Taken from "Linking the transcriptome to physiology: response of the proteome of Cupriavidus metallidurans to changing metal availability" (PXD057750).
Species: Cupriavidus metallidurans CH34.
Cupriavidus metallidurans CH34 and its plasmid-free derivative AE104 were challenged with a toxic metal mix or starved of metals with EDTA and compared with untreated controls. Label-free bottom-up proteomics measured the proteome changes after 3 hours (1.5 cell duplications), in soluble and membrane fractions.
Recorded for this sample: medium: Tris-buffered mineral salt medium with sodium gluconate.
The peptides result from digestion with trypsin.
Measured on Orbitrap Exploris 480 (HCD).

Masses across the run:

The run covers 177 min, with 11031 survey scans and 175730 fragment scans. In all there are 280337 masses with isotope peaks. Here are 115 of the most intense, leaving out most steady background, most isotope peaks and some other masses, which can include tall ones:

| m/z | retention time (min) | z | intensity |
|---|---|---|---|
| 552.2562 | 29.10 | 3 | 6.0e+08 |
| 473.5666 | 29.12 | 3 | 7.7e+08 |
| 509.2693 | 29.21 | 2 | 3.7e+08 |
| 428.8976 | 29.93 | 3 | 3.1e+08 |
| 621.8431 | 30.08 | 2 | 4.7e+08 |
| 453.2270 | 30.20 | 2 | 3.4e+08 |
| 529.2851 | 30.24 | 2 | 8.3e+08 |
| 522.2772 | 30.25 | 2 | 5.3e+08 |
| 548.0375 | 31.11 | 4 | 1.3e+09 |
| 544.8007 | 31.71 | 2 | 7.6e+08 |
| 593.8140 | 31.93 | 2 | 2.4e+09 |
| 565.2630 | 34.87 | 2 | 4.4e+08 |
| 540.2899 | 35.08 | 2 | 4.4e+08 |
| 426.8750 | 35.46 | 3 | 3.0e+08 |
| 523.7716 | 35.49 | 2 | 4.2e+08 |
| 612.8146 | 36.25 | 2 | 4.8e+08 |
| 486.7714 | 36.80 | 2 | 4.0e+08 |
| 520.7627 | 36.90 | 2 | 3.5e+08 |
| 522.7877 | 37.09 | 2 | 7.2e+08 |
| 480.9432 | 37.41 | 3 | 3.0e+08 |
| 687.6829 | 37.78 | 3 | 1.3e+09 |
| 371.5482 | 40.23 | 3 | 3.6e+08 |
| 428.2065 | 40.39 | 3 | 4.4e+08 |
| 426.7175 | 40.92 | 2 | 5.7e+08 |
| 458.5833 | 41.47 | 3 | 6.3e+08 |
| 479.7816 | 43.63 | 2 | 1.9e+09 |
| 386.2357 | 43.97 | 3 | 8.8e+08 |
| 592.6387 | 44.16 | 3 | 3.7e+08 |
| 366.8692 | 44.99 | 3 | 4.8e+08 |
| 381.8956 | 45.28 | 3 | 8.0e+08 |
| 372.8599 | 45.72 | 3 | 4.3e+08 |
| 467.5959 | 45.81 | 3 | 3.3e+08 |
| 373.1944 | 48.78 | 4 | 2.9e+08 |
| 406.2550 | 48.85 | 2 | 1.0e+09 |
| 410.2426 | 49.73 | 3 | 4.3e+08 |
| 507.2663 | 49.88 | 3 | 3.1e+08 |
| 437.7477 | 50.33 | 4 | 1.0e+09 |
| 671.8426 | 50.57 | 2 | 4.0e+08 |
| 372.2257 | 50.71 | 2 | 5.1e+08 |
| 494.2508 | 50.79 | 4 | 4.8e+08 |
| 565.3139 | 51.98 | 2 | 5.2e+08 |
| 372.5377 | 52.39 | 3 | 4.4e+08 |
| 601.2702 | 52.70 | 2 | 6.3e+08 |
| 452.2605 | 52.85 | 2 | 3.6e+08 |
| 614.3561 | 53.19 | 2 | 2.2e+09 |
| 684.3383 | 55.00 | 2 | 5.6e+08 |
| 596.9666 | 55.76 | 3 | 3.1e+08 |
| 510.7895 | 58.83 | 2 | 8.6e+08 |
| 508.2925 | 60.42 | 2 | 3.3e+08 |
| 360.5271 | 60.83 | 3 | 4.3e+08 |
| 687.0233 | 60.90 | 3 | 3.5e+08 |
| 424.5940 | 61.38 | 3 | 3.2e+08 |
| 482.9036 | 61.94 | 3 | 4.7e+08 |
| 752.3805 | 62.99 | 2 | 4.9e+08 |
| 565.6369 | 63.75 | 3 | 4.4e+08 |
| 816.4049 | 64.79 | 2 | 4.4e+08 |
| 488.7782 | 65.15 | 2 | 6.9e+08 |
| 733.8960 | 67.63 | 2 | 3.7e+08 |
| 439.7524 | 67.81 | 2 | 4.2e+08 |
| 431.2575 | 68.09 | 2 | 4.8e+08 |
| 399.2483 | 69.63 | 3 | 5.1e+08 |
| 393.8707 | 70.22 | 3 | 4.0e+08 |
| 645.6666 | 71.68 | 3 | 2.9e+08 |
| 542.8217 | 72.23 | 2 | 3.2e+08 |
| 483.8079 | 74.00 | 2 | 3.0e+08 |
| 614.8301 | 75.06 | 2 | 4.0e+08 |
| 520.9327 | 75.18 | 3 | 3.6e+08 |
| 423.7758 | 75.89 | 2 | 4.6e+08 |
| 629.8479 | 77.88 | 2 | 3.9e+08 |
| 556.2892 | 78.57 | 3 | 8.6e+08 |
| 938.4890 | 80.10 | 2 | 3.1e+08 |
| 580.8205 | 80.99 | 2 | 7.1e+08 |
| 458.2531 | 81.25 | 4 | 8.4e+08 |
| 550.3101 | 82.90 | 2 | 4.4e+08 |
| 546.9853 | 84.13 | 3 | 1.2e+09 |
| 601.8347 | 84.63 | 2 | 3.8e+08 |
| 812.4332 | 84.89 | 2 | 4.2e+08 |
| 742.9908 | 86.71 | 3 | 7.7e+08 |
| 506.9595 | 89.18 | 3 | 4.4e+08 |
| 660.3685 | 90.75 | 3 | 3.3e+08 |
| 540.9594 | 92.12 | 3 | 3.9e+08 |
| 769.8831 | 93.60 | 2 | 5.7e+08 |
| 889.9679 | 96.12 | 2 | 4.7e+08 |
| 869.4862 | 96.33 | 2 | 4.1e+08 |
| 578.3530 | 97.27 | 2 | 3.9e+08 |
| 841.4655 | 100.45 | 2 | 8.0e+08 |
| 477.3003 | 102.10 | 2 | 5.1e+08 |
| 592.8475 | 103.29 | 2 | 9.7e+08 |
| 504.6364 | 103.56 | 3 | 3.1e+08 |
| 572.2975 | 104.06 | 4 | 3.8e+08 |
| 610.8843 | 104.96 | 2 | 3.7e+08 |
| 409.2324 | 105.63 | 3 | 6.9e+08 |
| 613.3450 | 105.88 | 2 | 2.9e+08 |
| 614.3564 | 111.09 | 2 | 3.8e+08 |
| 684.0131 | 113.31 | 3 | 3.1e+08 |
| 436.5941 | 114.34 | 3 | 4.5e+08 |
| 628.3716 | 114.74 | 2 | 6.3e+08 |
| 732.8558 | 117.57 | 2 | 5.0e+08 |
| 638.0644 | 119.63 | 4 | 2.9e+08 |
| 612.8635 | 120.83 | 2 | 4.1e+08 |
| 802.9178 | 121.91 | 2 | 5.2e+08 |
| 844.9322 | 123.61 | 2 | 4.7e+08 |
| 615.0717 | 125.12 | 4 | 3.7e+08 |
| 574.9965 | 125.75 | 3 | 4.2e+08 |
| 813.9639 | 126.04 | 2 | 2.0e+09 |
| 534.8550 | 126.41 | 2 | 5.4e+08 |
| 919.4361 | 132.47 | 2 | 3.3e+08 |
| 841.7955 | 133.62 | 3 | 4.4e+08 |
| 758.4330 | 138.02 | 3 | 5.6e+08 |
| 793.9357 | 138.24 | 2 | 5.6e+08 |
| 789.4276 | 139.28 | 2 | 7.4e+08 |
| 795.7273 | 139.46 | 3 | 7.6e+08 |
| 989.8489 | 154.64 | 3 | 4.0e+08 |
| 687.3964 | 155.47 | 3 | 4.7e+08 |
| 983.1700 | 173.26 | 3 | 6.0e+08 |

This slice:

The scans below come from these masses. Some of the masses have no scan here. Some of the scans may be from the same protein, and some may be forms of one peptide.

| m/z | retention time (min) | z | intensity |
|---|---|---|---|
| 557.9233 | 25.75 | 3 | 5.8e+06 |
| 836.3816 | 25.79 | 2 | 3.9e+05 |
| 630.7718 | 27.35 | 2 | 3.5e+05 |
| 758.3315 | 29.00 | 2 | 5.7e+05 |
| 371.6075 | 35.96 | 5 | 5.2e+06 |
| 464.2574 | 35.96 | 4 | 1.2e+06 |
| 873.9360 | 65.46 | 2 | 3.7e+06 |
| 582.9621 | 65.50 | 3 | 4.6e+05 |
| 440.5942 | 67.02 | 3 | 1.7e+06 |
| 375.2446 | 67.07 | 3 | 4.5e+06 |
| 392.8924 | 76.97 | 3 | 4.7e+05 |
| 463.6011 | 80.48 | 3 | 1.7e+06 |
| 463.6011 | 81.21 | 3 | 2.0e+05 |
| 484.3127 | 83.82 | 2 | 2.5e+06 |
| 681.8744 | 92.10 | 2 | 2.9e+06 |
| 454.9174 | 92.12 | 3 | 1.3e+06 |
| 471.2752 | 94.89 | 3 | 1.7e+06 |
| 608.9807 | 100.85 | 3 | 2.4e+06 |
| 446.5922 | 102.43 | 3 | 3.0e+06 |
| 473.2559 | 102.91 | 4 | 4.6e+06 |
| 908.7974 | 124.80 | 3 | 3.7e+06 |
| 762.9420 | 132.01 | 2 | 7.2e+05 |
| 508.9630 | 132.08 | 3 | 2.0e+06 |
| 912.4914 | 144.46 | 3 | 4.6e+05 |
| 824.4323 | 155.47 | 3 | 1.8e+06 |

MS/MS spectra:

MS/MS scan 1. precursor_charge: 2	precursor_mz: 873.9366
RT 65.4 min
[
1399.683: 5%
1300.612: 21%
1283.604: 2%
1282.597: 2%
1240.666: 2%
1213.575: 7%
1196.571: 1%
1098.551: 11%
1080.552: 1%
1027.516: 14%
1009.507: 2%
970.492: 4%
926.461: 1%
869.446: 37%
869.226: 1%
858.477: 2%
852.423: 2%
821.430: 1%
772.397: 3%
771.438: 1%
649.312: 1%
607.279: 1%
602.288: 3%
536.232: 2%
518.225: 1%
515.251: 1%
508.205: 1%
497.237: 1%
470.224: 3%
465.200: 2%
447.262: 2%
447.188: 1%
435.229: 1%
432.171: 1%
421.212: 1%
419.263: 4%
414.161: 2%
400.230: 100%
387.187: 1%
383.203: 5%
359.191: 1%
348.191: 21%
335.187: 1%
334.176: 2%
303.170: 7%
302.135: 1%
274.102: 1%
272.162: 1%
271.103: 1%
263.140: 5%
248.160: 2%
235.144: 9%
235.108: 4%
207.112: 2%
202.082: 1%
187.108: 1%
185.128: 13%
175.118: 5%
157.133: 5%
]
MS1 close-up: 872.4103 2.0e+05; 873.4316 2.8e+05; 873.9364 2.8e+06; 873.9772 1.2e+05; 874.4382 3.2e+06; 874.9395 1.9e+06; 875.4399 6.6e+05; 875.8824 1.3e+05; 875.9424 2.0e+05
Ranked matches:
- IAYVSDAGTPGISDPGAR (high, 99%)
Protein: Ribosomal RNA small subunit methyltransferase I (yraL, Q1LHS3)
Ion assignments: 175.118 is y_1, 400.230 is y_4, 515.251 is y_5, 602.288 is y_6, 772.397 is y_8, 869.446 is y_9, 435.229 is y_9++, 970.492 is y_10, 1027.516 is y_11, 1098.551 is y_12, 1213.575 is y_13, 1300.612 is y_14, 1399.683 is y_15, 185.128 is b_2, 348.191 is b_3, 447.262 is b_4, 649.312 is b_6, 383.203 is y_4-NH3, 852.423 is y_9-NH3, 1009.507 is y_11-H2O, 1080.552 is y_12-H2O, 1282.597 is y_14-H2O, 157.133 is a_2, 419.263 is a_4, 187.108 is internal VS, 207.112 is internal AY-CO, 235.108 is internal AY, 235.144 is internal YV-CO, 263.140 is internal YV, 274.102 is internal SDA, 302.135 is internal VSD, 334.176 is internal AYV, 465.200 is internal YVSD, 470.224 is internal PGISD, 1283.604 is y_14-H2O isotope

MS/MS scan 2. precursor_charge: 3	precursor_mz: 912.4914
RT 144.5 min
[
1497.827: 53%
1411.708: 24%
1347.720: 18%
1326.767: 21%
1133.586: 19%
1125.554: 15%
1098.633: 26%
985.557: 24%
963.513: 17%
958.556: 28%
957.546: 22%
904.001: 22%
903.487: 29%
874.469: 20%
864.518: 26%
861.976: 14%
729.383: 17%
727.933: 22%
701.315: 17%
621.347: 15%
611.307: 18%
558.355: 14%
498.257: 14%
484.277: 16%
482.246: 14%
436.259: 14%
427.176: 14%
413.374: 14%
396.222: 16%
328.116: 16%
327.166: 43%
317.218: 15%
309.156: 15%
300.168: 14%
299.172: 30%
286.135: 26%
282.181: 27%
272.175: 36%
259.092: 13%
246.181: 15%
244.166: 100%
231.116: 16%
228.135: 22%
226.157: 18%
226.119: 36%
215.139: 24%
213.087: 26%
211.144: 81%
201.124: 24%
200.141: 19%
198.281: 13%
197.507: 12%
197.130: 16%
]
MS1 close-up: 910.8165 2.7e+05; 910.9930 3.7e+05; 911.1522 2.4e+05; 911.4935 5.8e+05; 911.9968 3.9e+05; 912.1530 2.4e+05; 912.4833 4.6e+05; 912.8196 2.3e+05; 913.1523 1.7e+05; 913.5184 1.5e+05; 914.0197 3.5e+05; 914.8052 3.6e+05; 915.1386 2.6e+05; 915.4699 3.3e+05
Ranked matches: unidentified

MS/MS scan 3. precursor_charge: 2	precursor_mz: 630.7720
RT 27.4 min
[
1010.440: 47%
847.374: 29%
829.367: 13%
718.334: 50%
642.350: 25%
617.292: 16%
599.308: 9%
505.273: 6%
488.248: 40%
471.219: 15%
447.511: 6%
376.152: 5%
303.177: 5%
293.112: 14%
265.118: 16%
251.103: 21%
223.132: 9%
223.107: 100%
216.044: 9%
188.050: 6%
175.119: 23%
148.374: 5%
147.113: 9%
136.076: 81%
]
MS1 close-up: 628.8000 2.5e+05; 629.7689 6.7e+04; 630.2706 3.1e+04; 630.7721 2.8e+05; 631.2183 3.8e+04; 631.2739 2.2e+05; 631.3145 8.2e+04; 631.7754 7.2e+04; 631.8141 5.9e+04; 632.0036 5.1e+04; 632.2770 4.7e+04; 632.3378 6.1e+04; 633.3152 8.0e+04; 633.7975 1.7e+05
Ranked matches:
- SYYETEPSER (high, 99%)
Protein: ABC-type transporter, ATPase component (Rmet_3186, Q1LIG8)
Ion assignments: 175.119 is y_1, 488.248 is y_4, 617.292 is y_5, 718.334 is y_6, 847.374 is y_7, 1010.440 is y_8, 251.103 is b_2, 471.219 is y_4-NH3, 829.367 is y_7-H2O, 223.107 is a_2, 265.118 is internal YE-CO, 293.112 is internal YE, 136.076 is imm. Y

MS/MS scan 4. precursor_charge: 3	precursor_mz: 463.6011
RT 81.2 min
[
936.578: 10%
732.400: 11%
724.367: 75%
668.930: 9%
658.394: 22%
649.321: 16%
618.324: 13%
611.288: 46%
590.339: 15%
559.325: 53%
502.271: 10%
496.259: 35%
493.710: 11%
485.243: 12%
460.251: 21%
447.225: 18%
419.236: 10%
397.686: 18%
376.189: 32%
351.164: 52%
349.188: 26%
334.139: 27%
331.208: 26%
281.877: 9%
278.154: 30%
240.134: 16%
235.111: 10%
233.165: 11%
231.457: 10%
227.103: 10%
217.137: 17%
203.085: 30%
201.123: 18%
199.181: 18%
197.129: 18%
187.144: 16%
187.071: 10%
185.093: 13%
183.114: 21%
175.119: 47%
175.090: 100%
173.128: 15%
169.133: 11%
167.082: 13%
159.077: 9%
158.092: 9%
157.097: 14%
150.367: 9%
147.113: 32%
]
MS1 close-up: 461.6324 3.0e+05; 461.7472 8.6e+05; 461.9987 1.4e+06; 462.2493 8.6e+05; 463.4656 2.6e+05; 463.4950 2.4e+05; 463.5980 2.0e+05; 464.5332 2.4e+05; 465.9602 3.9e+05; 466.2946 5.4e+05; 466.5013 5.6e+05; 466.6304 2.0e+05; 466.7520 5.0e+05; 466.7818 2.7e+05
Ranked matches:
- GKGEFVLVVEGVR (high, 99%)
Protein: Ribosomal RNA small subunit methyltransferase I (yraL, Q1LHS3)
Ion assignments: 175.119 is y_1, 331.208 is y_3, 460.251 is y_4, 559.325 is y_5, 658.394 is y_6, 618.324 is b_6, 158.092 is y_1-NH3
Apparently also in the isolation window: AMLDFAMK (2+, m/z 463.73): 147.113 is y_1, 203.085 is b_2, 278.154 is y_2, 349.188 is y_3, 496.259 is y_4, 611.288 is y_5, 724.367 is y_6

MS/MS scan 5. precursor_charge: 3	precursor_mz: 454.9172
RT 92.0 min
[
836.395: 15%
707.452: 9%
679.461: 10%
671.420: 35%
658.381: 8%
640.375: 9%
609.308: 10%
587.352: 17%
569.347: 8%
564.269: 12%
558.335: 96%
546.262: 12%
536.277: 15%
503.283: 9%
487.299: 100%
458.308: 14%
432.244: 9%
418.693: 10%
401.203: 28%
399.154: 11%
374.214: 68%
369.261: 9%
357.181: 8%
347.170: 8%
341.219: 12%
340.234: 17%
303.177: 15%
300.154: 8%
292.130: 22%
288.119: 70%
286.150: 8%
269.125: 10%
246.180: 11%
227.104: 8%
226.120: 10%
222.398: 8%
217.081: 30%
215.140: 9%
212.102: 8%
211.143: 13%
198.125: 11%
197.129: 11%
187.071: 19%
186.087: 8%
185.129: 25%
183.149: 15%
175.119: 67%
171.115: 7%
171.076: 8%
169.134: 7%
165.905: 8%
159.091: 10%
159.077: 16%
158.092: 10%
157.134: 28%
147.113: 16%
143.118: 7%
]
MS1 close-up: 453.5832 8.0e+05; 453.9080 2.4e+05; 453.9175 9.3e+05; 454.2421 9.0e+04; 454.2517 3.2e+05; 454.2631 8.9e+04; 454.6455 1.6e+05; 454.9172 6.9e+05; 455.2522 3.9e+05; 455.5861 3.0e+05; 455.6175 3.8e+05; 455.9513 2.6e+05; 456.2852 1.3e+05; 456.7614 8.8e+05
Ranked matches:
- TDALYQLALAQR (high, 99%)
Protein: Ribosomal RNA small subunit methyltransferase I (yraL, Q1LHS3)
Ion assignments: 175.119 is y_1, 303.177 is y_2, 374.214 is y_3, 487.299 is y_4, 558.335 is y_5, 671.420 is y_6, 217.081 is b_2, 288.119 is b_3, 401.203 is b_4, 564.269 is b_5, 158.092 is y_1-NH3, 286.150 is y_2-NH3, 157.134 is internal AL-CO, 159.077 is internal DA-CO, 185.129 is internal AL, 187.071 is internal DA, 292.130 is internal YQ, 300.154 is internal DAL

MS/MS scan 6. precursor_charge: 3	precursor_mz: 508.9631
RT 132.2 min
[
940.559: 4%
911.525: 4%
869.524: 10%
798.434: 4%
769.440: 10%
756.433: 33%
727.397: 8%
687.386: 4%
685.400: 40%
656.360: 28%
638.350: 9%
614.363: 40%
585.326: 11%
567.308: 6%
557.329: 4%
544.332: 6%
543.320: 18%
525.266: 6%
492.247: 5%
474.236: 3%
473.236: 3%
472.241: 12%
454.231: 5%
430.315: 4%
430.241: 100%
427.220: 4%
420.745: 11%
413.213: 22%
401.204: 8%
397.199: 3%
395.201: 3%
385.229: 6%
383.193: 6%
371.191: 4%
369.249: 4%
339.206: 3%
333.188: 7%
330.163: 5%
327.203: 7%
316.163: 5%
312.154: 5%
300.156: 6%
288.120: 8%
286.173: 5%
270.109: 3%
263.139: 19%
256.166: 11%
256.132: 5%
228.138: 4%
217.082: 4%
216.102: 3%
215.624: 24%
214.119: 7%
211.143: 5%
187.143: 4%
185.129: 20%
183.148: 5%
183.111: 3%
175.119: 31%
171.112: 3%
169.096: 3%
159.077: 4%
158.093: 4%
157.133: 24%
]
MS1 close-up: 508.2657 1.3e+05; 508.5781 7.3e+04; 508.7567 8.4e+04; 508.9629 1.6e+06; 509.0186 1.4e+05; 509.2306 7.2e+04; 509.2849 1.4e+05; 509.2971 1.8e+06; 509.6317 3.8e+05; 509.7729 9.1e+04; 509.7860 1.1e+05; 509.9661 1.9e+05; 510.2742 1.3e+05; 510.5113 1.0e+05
Ranked matches:
- IADTLAALAAALPGTR (fairly high, 95%)
Protein: Ribosomal RNA small subunit methyltransferase I (yraL, Q1LHS3)
Ion assignments: 175.119 is y_1, 333.188 is y_3, 430.241 is y_4, 215.624 is y_4++, 543.320 is y_5, 614.363 is y_6, 685.400 is y_7, 756.433 is y_8, 869.524 is y_9, 940.559 is y_10, 185.129 is b_2, 300.156 is b_3, 401.204 is b_4, 585.326 is b_6, 656.360 is b_7, 769.440 is b_8, 911.525 is b_10, 158.093 is y_1-NH3, 316.163 is y_3-NH3, 413.213 is y_4-NH3, 383.193 is b_4-H2O, 567.308 is b_6-H2O, 638.350 is b_7-H2O, 157.133 is a_2, 557.329 is a_6, 159.077 is internal GT, 183.148 is internal LP-CO, 211.143 is internal LP, 214.119 is internal AAA, 217.082 is internal DT, 256.132 is internal PGT, 256.166 is internal LAA, 270.109 is internal ADT-H2O, 288.120 is internal ADT, 312.154 is internal DTL-H2O, 327.203 is internal AALA, 330.163 is internal DTL, 339.206 is internal ALPG, 369.249 is internal LAAL

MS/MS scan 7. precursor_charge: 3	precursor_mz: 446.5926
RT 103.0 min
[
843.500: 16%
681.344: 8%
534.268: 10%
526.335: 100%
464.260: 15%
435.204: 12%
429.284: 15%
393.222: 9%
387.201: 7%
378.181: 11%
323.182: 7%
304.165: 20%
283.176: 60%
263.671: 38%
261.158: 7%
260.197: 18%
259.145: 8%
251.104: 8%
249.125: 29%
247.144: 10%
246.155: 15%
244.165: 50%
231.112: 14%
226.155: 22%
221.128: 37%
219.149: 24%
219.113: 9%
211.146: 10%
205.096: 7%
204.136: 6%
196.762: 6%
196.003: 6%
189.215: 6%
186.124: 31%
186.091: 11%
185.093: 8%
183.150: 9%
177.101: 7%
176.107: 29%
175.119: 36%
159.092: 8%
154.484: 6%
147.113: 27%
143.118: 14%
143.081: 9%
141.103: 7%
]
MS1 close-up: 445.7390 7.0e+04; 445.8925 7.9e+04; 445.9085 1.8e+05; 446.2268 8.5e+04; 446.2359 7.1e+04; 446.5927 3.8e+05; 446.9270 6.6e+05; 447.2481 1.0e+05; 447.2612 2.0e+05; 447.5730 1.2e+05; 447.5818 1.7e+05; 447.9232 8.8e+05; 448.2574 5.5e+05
Ranked matches:
- FTFVGFLPGKPK (high, 99%)
Protein: Ribosomal RNA small subunit methyltransferase I (yraL, Q1LHS3)
Ion assignments: 147.113 is y_1, 244.165 is y_2, 429.284 is y_4, 526.335 is y_5, 263.671 is y_5++, 843.500 is y_8, 249.125 is b_2, 226.155 is y_2-H2O, 231.112 is b_2-H2O, 378.181 is b_3-H2O, 534.268 is b_5-H2O, 681.344 is b_6-H2O, 221.128 is a_2, 177.101 is internal GF-CO, 183.150 is internal LP-CO, 186.124 is internal GK, 205.096 is internal GF, 211.146 is internal LP, 219.149 is internal FV-CO, 247.144 is internal FV, 261.158 is internal FL, 283.176 is internal PGK, 304.165 is internal FVG

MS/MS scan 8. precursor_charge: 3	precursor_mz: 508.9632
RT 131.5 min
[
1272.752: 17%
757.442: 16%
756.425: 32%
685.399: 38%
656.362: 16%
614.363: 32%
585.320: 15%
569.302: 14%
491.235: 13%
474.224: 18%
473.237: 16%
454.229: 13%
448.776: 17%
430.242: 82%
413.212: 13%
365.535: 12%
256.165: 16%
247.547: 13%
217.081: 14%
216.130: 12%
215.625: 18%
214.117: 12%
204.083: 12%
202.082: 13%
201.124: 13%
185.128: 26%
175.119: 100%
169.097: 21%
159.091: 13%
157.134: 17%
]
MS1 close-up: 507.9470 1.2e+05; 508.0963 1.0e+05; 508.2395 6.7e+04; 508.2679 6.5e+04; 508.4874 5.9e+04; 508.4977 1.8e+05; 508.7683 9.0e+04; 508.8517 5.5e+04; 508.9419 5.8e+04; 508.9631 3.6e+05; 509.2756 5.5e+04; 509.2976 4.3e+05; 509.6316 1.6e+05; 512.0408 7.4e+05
Same precursor as scan 6. Shared peaks include scan 6's b_6, b_7, y_1, y_4, y_4++, y_6, y_7 and y_8.
Ranked matches:
- IADTLAALAAALPGTR (high, 99%)
Protein: Ribosomal RNA small subunit methyltransferase I (yraL, Q1LHS3)
Ion assignments: 175.119 is y_1, 430.242 is y_4, 215.625 is y_4++, 614.363 is y_6, 685.399 is y_7, 756.425 is y_8, 185.128 is b_2, 585.320 is b_6, 656.362 is b_7, 413.212 is y_4-NH3, 157.134 is a_2, 214.117 is internal AAA, 217.081 is internal DT, 256.165 is internal LAA

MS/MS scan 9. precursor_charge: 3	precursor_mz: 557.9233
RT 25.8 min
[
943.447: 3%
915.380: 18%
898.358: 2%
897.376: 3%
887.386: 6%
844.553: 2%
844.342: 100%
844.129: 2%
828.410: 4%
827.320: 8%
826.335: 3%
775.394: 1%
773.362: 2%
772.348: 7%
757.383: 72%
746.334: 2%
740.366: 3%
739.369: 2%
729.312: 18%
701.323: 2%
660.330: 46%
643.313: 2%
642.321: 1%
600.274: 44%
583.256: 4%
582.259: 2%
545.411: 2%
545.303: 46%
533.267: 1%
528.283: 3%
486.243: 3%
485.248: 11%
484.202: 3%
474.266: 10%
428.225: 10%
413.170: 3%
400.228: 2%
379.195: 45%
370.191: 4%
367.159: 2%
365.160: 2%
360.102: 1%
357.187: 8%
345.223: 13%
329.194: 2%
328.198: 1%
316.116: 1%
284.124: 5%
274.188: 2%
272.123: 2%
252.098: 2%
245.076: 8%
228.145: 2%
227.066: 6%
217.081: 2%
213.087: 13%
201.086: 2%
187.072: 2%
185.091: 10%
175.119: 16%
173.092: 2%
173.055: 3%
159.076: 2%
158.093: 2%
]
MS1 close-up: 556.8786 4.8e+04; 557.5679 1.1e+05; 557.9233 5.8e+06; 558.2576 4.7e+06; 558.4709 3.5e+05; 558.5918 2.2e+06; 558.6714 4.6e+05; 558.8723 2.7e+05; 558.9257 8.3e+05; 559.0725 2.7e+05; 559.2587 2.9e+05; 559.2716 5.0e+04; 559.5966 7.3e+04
Ranked matches:
- RAEAGDEDAPDAEAVR (high, 99%)
Protein: Ribosomal RNA small subunit methyltransferase I (yraL, Q1LHS3)
Ion assignments: 175.119 is y_1, 274.188 is y_2, 345.223 is y_3, 474.266 is y_4, 545.303 is y_5, 660.330 is y_6, 757.383 is y_7, 379.195 is y_7++, 943.447 is y_9, 228.145 is b_2, 357.187 is b_3, 428.225 is b_4, 485.248 is b_5, 600.274 is b_6, 729.312 is b_7, 365.160 is b_7++, 844.342 is b_8, 915.380 is b_9, 158.093 is y_1-NH3, 328.198 is y_3-NH3, 642.321 is y_6-H2O, 739.369 is y_7-H2O, 370.191 is y_7-H2O++, 582.259 is b_6-H2O, 826.335 is b_8-H2O, 827.320 is b_8-NH3, 897.376 is b_9-H2O, 898.358 is b_9-NH3, 329.194 is a_3, 400.228 is a_4, 701.323 is a_7, 887.386 is a_9, 159.076 is internal DA-CO, 173.055 is internal GD, 173.092 is internal AE-CO, 185.091 is internal PD-CO, 187.072 is internal DA, 201.086 is internal AE, 213.087 is internal PD, 217.081 is internal DE-CO, 227.066 is internal DE-H2O, 245.076 is internal DE, 272.123 is internal AEA, 284.124 is internal DAP, 316.116 is internal EDA, 360.102 is internal DED, 484.202 is internal PDAEA

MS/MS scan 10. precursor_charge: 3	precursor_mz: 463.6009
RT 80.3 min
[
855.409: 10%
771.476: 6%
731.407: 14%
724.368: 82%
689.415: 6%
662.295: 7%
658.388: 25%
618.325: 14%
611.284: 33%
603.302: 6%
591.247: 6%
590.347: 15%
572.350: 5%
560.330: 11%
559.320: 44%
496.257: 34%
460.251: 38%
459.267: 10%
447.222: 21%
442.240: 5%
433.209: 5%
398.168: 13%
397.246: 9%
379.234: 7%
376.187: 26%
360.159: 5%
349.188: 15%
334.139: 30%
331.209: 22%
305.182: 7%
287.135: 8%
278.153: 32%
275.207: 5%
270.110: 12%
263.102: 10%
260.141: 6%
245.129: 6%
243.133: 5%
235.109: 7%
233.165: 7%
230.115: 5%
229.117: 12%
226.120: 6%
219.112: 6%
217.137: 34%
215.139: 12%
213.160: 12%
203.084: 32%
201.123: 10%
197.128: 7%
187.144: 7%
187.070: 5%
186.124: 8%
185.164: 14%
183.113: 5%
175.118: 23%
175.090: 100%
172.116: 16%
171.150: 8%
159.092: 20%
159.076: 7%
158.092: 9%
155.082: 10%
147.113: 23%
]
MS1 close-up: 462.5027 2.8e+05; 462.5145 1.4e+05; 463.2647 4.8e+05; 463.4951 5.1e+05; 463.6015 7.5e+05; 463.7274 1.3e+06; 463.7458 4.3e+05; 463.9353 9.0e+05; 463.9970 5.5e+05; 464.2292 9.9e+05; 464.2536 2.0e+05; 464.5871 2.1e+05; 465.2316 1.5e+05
The same precursor as scan 4. Shared peaks include that scan's b_6, y_1, y_3, y_4, y_5 and y_6.
Ranked matches:
- GKGEFVLVVEGVR (high, 99%)
Protein: Ribosomal RNA small subunit methyltransferase I (yraL, Q1LHS3)
Ion assignments: 175.118 is y_1, 331.209 is y_3, 460.251 is y_4, 559.320 is y_5, 658.388 is y_6, 771.476 is y_7, 186.124 is b_2, 618.325 is b_6, 731.407 is b_7, 158.092 is y_1-NH3, 442.240 is y_4-H2O, 226.120 is b_3-NH3, 334.139 is internal GEF, 376.187 is internal EFV, 433.209 is internal GEFV
Apparently also in the isolation window: AMLDFAMK (2+, m/z 463.73): 147.113 is y_1, 203.084 is b_2, 278.153 is y_2, 349.188 is y_3, 496.257 is y_4, 611.284 is y_5, 724.368 is y_6, 855.409 is y_7

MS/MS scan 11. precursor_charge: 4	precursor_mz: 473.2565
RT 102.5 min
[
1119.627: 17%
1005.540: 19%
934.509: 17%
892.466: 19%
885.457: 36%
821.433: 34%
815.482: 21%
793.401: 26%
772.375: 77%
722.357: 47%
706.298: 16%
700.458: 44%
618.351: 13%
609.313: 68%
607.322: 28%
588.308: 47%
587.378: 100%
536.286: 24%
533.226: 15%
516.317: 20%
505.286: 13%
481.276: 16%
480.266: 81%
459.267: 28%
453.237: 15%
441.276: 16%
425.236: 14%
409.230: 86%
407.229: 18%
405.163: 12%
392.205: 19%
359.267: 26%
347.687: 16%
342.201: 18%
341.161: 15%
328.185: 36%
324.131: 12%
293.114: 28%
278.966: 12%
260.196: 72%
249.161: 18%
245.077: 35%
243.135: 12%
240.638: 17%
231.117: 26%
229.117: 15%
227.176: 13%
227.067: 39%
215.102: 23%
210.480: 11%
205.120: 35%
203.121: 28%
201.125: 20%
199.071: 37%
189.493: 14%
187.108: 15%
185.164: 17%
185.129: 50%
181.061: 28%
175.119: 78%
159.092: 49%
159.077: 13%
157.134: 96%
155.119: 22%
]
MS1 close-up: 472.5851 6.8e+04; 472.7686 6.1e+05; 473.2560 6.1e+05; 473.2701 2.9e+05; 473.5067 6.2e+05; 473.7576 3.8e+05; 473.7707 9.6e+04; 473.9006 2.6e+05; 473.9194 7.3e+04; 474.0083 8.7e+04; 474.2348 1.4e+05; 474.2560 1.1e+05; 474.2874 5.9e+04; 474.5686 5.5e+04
Ranked matches:
- LAVLDHAWVLYEAPHR (high, 99%)
Protein: Ribosomal RNA small subunit methyltransferase I (yraL, Q1LHS3)
Ion assignments: 175.119 is y_1, 409.230 is y_3, 205.120 is y_3++, 480.266 is y_4, 240.638 is y_4++, 609.313 is y_5, 772.375 is y_6, 885.457 is y_7, 185.129 is b_2, 1005.540 is b_9, 392.205 is y_3-NH3, 157.134 is a_2, 324.131 is internal DHA, 328.185 is internal VLD, 159.092 is imm. W
Apparently also in the isolation window: LC[Carbamidomethyl]MQWLEANVR (3+, m/z 473.90): 405.163 is b_3, 459.267 is y_4, 533.226 is b_4, 588.308 is y_5

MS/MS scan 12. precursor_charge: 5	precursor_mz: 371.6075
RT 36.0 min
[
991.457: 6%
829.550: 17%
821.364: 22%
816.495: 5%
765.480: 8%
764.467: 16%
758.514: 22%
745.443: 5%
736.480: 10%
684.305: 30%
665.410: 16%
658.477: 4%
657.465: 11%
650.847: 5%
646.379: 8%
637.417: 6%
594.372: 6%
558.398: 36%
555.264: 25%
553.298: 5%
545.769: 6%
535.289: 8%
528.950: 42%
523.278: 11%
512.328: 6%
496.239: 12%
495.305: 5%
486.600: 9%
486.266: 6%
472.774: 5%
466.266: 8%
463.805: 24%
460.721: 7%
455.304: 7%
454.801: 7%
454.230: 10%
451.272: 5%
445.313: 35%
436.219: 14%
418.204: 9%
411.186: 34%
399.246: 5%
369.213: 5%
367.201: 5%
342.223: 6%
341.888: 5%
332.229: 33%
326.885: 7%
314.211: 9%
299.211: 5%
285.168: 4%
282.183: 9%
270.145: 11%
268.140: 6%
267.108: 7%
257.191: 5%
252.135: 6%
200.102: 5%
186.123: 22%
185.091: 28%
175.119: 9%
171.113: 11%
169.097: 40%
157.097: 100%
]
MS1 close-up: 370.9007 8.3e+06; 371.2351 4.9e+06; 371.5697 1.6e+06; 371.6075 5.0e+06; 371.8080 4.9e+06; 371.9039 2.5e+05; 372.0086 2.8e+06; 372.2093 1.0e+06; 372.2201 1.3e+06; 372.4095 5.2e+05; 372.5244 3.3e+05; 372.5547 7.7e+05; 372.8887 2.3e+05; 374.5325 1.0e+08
Ranked matches:
- VGLQRPLVAVHEHNER (high, 99%)
Protein: Ribosomal RNA small subunit methyltransferase I (yraL, Q1LHS3)
Ion assignments: 175.119 is y_1, 418.204 is y_3, 555.264 is y_4, 684.305 is y_5, 821.364 is y_6, 411.186 is y_6++, 460.721 is y_7++, 496.239 is y_8++, 545.769 is y_9++, 650.847 is y_11++, 486.266 is y_12+++, 528.950 is y_13+++, 157.097 is b_2, 495.305 is internal LQRP, 486.600 is y_12+++ isotope

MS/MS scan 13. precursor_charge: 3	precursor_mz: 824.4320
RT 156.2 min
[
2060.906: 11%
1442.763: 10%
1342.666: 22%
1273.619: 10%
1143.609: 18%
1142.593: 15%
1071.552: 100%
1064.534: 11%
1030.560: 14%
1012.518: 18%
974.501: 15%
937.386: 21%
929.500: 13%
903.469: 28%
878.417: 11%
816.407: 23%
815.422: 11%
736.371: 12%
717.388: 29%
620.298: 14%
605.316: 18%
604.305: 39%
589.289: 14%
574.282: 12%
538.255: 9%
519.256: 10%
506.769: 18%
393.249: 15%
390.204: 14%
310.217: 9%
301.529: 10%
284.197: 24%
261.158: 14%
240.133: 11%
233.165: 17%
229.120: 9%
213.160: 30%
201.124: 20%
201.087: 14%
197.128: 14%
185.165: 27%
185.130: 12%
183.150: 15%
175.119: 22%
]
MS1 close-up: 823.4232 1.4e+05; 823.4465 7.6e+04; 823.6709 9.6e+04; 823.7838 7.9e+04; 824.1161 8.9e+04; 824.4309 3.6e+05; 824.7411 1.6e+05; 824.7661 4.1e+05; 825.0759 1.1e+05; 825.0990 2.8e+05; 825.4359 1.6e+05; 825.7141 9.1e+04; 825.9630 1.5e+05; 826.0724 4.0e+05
Ranked matches:
- LFEETPVLTVAEAPAWLASEAAR (high, 99%)
Protein: Ribosomal RNA small subunit methyltransferase I (yraL, Q1LHS3)
Ion assignments: 175.119 is y_1, 604.305 is y_6, 717.388 is y_7, 903.469 is y_8, 974.501 is y_9, 1071.552 is y_10, 1142.593 is y_11, 1342.666 is y_13, 261.158 is b_2, 390.204 is b_3, 620.298 is b_5, 816.407 is b_7, 929.500 is b_8, 1030.560 is b_9, 1012.518 is b_9-H2O, 233.165 is a_2, 185.130 is internal LA, 185.165 is internal VL-CO, 197.128 is internal PV, 201.087 is internal AE, 201.124 is internal TV, 213.160 is internal VL, 240.133 is internal APA

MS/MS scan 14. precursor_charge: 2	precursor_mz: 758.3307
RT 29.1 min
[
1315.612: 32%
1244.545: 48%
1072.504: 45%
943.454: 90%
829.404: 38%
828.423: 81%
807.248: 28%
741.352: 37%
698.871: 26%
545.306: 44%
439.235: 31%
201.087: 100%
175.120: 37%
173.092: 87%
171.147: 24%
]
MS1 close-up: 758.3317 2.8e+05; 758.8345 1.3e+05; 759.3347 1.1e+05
Compared with scan 9, this peptide measures about 156.10 Da lighter. Recurring here: scan 9's y_1, y_5 and y_9. Moved by the same mass: that scan's b_3 to 201.087 (b_2 here).
Ranked matches:
- AEAGDEDAPDAEAVR (high, 99%)
Protein: Ribosomal RNA small subunit methyltransferase I (yraL, Q1LHS3)
Ion assignments: 175.120 is y_1, 545.306 is y_5, 828.423 is y_8, 943.454 is y_9, 1072.504 is y_10, 1244.545 is y_12, 201.087 is b_2, 173.092 is a_2

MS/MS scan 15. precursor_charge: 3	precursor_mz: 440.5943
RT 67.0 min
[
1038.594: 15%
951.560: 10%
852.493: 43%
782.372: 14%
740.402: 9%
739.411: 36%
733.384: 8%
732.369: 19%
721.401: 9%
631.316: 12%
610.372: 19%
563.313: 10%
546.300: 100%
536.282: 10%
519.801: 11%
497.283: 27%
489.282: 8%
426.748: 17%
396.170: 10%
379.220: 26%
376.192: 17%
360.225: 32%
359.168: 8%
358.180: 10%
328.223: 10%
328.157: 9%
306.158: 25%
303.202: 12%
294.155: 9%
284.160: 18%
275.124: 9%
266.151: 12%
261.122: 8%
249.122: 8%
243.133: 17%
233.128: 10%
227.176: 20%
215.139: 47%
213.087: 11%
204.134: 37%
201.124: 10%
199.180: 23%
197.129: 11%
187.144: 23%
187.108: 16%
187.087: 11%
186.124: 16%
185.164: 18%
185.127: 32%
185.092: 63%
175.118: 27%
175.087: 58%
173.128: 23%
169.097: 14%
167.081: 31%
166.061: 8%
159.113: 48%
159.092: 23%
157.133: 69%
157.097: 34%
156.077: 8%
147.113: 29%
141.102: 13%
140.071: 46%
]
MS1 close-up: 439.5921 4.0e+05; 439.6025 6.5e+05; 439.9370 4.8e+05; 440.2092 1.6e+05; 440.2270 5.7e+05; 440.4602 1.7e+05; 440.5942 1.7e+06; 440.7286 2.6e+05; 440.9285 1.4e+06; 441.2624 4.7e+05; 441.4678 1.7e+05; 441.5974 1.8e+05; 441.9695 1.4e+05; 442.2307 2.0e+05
Ranked matches:
- LAPSVIELHGVGK (high, 99%)
Protein: ABC-type transporter, ATPase component (Rmet_3186, Q1LIG8)
Ion assignments: 147.113 is y_1, 204.134 is y_2, 303.202 is y_3, 360.225 is y_4, 497.283 is y_5, 610.372 is y_6, 739.411 is y_7, 852.493 is y_8, 426.748 is y_8++, 951.560 is y_9, 1038.594 is y_10, 519.801 is y_10++, 379.220 is y_11+++, 185.127 is b_2, 186.124 is y_2-H2O, 187.108 is y_2-NH3, 721.401 is y_7-H2O, 157.133 is a_2, 266.151 is internal PSV-H2O, 284.160 is internal PSV, 294.155 is internal HGV

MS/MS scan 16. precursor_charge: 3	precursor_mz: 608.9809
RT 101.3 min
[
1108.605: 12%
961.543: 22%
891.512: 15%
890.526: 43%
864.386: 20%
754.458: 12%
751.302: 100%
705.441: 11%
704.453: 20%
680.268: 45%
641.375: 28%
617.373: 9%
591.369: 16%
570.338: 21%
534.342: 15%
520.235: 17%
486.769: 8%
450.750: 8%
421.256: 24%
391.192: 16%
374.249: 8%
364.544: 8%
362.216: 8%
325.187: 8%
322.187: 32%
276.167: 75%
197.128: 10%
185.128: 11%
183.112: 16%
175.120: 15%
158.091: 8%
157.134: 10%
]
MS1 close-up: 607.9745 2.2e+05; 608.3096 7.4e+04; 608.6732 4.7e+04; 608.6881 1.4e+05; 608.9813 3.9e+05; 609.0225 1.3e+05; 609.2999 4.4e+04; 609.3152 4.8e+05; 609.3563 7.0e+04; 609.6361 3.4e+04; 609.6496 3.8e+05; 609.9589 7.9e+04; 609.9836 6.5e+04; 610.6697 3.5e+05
Ranked matches:
- ALHVLGLADAIAC[Carbamidomethyl]EDTR (high, 99%)
Protein: Ribosomal RNA small subunit methyltransferase I (yraL, Q1LHS3)
Ion assignments: 175.120 is y_1, 276.167 is y_2, 391.192 is y_3, 520.235 is y_4, 680.268 is y_5, 751.302 is y_6, 864.386 is y_7, 185.128 is b_2, 322.187 is b_3, 421.256 is b_4, 534.342 is b_5, 591.369 is b_6, 704.453 is b_7, 890.526 is b_9, 961.543 is b_10, 158.091 is y_1-NH3, 157.134 is a_2

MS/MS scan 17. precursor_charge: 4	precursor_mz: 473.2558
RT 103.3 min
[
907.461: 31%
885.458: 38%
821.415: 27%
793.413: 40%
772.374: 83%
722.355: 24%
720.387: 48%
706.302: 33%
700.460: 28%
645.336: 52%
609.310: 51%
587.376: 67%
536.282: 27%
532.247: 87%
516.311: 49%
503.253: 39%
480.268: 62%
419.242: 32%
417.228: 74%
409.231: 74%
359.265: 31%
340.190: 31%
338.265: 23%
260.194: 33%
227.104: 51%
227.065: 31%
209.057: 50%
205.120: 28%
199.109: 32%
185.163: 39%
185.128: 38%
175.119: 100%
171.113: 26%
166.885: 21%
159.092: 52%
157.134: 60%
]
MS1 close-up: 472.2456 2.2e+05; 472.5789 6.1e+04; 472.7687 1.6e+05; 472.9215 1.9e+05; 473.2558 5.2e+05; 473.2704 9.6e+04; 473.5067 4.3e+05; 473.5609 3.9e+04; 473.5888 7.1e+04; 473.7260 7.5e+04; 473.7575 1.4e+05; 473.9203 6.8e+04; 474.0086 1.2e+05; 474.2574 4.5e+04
The same precursor as scan 11. The peaks in common include scan 11's b_2, y_1, y_3, y_3++, y_4, y_5, y_6 and y_7.
Ranked matches:
- LAVLDHAWVLYEAPHR (high, 99%)
Protein: Ribosomal RNA small subunit methyltransferase I (yraL, Q1LHS3)
Ion assignments: 175.119 is y_1, 409.231 is y_3, 205.120 is y_3++, 480.268 is y_4, 609.310 is y_5, 772.374 is y_6, 885.458 is y_7, 185.128 is b_2, 157.134 is a_2, 159.092 is imm. W

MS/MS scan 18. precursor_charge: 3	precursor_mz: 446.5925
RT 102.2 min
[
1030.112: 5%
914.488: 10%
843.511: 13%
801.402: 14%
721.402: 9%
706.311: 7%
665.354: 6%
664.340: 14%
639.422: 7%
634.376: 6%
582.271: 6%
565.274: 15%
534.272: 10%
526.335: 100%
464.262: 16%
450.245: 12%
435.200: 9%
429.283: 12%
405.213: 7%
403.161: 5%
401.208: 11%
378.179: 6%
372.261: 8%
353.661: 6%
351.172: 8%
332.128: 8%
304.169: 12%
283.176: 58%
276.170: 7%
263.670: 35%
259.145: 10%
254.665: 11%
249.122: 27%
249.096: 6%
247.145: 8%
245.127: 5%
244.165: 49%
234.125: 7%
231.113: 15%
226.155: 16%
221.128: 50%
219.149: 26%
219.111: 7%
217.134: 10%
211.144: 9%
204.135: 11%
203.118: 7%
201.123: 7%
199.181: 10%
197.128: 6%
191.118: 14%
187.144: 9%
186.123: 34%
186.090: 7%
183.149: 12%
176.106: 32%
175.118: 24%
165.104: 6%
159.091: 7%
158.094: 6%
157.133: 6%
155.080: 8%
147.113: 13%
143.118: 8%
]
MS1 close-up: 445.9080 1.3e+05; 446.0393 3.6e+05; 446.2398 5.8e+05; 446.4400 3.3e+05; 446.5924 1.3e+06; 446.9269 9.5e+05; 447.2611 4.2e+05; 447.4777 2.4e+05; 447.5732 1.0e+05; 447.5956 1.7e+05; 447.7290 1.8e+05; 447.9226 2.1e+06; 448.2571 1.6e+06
Same precursor as scan 7. The peaks in common include scan 7's b_2, y_1, y_2, y_4, y_5, y_5++ and y_8.
Ranked matches:
- FTFVGFLPGKPK (high, 99%)
Protein: Ribosomal RNA small subunit methyltransferase I (yraL, Q1LHS3)
Ion assignments: 147.113 is y_1, 244.165 is y_2, 372.261 is y_3, 429.283 is y_4, 526.335 is y_5, 263.670 is y_5++, 639.422 is y_6, 843.511 is y_8, 249.122 is b_2, 226.155 is y_2-H2O, 231.113 is b_2-H2O, 378.179 is b_3-H2O, 534.272 is b_5-H2O, 221.128 is a_2, 283.176 is internal PGK, 304.169 is internal FVG, 405.213 is internal TFVG
Apparently also in the isolation window: AFQM[Oxidation]HPFKPLVLHVDFQR (5+, m/z 446.04): 175.118 is y_1, 450.245 is y_3, 565.274 is y_4, 664.340 is y_5, 801.402 is y_6, 914.488 is y_7

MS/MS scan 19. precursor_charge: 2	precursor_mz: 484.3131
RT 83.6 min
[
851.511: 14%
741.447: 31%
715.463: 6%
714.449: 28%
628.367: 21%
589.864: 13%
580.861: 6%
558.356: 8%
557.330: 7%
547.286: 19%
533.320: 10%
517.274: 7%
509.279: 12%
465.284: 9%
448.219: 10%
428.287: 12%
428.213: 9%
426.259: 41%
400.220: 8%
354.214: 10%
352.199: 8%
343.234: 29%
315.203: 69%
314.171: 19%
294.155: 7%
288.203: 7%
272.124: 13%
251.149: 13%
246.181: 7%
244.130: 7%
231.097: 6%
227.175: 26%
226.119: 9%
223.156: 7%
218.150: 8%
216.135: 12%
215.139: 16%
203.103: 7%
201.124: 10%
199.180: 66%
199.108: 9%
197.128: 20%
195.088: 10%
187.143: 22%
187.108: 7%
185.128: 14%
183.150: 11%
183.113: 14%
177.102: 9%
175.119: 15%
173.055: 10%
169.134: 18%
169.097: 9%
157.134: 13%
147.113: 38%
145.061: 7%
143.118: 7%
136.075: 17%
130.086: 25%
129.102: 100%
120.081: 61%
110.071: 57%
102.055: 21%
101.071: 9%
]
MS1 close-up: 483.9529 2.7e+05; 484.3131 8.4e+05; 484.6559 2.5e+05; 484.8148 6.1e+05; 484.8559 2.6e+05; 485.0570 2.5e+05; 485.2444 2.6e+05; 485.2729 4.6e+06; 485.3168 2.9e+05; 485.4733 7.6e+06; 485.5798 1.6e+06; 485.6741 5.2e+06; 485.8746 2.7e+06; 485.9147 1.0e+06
Ranked matches:
- LLLAELPAK (high, 99%)
Protein: Ribosomal RNA small subunit methyltransferase I (yraL, Q1LHS3)
Ion assignments: 147.113 is y_1, 218.150 is y_2, 315.203 is y_3, 428.287 is y_4, 557.330 is y_5, 628.367 is y_6, 741.447 is y_7, 227.175 is b_2, 129.102 is y_1-H2O, 130.086 is y_1-NH3, 201.124 is y_2-NH3, 199.180 is a_2, 314.171 is internal LAE, 102.055 is imm. E

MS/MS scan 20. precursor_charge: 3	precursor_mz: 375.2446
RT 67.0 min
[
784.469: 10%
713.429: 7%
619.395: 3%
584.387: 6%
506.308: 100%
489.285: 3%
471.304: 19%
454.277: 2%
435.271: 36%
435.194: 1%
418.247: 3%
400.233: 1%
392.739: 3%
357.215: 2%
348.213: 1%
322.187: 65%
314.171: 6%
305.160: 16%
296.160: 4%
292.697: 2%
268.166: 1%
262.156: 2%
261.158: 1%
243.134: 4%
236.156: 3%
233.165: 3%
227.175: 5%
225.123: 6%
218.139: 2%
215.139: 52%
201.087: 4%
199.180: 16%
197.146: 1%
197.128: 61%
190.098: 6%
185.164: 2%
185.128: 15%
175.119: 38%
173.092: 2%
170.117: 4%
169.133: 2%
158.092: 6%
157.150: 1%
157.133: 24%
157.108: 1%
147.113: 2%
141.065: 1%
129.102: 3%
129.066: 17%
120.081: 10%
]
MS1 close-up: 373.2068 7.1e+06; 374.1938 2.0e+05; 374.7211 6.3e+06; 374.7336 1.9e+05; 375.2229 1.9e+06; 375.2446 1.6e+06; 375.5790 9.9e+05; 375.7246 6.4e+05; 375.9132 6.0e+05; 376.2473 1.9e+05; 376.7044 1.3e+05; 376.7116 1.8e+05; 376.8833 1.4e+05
Compared with scan 19, the neutral mass is about 156.10 Da heavier. Shared peaks include scan 19's b_2. Shifted by that mass: scan 19's y_3 to 471.304 (y_4 here), y_4 to 584.387 (y_5 here), y_5 to 713.429 (y_6 here), y_6 to 784.469 (y_7 here).
Ranked matches:
- LLLAELPAKR (high, 99%)
Protein: Ribosomal RNA small subunit methyltransferase I (yraL, Q1LHS3)
Ion assignments: 175.119 is y_1, 471.304 is y_4, 236.156 is y_4++, 584.387 is y_5, 292.697 is y_5++, 713.429 is y_6, 357.215 is y_6++, 784.469 is y_7, 392.739 is y_7++, 227.175 is b_2, 157.108 is y_1-H2O, 158.092 is y_1-NH3, 454.277 is y_4-NH3, 348.213 is y_6-H2O++, 199.180 is a_2, 296.160 is internal LAE-H2O, 314.171 is internal LAE

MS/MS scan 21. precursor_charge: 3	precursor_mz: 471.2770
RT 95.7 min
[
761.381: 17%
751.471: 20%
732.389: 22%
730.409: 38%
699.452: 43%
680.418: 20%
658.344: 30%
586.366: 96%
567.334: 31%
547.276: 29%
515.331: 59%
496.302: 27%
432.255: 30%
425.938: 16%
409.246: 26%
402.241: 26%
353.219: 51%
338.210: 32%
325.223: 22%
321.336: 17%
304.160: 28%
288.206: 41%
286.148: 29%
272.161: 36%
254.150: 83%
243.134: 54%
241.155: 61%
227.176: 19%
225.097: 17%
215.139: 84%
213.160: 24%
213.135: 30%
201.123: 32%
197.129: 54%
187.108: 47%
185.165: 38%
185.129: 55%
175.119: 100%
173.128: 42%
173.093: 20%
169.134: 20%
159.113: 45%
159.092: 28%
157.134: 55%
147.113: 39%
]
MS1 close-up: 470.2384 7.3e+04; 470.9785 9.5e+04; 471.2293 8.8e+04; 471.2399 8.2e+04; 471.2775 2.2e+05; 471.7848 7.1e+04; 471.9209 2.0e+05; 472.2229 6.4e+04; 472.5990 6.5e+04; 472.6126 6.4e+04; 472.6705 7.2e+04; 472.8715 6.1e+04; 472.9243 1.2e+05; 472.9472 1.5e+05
Ranked matches:
- [Gln->pyro-Glu]-QLLSHVALAAHIR (fairly high, 85%)
Protein: ABC-type transporter, ATPase component (Rmet_3186, Q1LIG8)
Ion assignments: 175.119 is y_1, 288.206 is y_2, 213.135 is y_3++, 496.302 is y_4, 567.334 is y_5, 680.418 is y_6, 751.471 is y_7, 338.210 is b_3, 197.129 is a_2

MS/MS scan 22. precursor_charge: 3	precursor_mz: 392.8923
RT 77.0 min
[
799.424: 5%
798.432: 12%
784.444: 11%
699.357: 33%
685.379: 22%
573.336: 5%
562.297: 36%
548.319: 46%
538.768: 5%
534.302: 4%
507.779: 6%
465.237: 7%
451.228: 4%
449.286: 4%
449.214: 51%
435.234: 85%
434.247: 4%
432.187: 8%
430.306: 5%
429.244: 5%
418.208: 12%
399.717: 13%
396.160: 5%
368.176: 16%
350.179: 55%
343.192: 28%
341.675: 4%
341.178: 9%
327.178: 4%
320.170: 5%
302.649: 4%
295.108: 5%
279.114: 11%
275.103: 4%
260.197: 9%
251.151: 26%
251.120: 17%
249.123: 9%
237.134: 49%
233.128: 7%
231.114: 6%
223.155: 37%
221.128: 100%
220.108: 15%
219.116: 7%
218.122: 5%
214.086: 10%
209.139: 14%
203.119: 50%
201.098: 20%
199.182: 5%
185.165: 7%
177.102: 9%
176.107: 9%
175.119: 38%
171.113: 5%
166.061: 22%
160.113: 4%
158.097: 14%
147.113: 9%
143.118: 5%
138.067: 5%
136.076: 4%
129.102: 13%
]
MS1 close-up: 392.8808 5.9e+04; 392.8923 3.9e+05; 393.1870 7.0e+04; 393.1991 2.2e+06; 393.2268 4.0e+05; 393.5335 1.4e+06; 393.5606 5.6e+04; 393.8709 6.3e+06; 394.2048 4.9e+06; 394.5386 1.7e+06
Ranked matches: none found
A peptide near this m/z would explain some peaks: TFM[Oxidation]VHIPYR (3+, m/z 393.87): 175.119 is y_1, 249.123 is b_2, 396.160 is b_3, 435.234 is y_3, 548.319 is y_4, 685.379 is y_5, 784.444 is y_6

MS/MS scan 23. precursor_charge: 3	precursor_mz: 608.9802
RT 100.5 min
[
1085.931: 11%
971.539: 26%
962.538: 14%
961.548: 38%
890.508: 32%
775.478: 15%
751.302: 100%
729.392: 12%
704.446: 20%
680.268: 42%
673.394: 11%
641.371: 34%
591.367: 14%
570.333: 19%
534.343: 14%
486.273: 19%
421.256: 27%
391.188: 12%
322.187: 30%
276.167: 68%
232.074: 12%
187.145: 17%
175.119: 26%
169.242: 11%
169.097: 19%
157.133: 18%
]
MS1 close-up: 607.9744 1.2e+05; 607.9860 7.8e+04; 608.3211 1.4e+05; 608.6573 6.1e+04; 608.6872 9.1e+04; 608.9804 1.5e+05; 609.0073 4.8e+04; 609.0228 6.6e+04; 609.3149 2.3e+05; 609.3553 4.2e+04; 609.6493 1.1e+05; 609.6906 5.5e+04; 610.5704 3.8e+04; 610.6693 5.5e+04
Same precursor as scan 16. Recurring here: that scan's b_7, b_9, b_10, y_1, y_2, y_3, y_5 and y_6.
Ranked matches:
- ALHVLGLADAIAC[Carbamidomethyl]EDTR (high, 99%)
Protein: Ribosomal RNA small subunit methyltransferase I (yraL, Q1LHS3)
Ion assignments: 175.119 is y_1, 276.167 is y_2, 391.188 is y_3, 680.268 is y_5, 751.302 is y_6, 322.187 is b_3, 421.256 is b_4, 534.343 is b_5, 591.367 is b_6, 704.446 is b_7, 775.478 is b_8, 890.508 is b_9, 961.548 is b_10, 157.133 is a_2, 232.074 is internal AC[Carbamidomethyl]

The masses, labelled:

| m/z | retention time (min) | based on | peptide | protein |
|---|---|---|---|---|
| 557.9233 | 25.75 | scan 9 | RAEAGDEDAPDAEAVR | yraL |
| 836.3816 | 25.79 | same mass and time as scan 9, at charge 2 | RAEAGDEDAPDAEAVR | yraL |
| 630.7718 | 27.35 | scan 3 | SYYETEPSER | ABC-type transporter, ATPase component (Q1LIG8) |
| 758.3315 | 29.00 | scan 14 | AEAGDEDAPDAEAVR | yraL |
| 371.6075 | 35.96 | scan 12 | VGLQRPLVAVHEHNER | yraL |
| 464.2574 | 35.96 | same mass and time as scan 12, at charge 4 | VGLQRPLVAVHEHNER | yraL |
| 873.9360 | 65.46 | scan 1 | IAYVSDAGTPGISDPGAR | yraL |
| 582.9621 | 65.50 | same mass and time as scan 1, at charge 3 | IAYVSDAGTPGISDPGAR | yraL |
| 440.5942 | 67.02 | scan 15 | LAPSVIELHGVGK | ABC-type transporter, ATPase component (Q1LIG8) |
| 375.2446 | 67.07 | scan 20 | LLLAELPAKR | yraL |
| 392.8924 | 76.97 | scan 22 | unlabelled | - |
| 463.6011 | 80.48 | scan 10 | GKGEFVLVVEGVR | yraL |
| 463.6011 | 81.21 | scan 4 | GKGEFVLVVEGVR | yraL |
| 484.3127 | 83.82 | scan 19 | LLLAELPAK | yraL |
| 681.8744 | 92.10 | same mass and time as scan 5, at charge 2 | TDALYQLALAQR | yraL |
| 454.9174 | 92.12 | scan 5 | TDALYQLALAQR | yraL |
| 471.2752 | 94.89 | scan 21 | [Gln->pyro-Glu]-QLLSHVALAAHIR | ABC-type transporter, ATPase component (Q1LIG8) |
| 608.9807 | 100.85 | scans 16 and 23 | ALHVLGLADAIAC[Carbamidomethyl]EDTR | yraL |
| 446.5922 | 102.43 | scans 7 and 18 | FTFVGFLPGKPK | yraL |
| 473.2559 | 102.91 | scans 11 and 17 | LAVLDHAWVLYEAPHR | yraL |
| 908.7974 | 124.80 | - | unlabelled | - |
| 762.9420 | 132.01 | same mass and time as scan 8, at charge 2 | IADTLAALAAALPGTR | yraL |
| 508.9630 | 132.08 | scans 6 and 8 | IADTLAALAAALPGTR | yraL |
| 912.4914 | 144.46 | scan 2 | unlabelled | - |
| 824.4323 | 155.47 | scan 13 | LFEETPVLTVAEAPAWLASEAAR | yraL |

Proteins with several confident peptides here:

- Scans 1, 4, 5, 6, 7, 8, 9, 10, 11, 12, 13, 14, 16, 17, 18, 19, 20 and 23: 13 peptides of Ribosomal RNA small subunit methyltransferase I (yraL, Q1LHS3). These scans cover residues 35-51, 60-75, 91-108, 147-158, 167-198, 209-260, 264-273 and 286-297 of its 299 residues.
- Scans 3, 15 and 21: 3 peptides of ABC-type transporter, ATPase component (Rmet_3186, Q1LIG8). These scans cover residues 10-22, 351-360 and 367-379 of its 448 residues.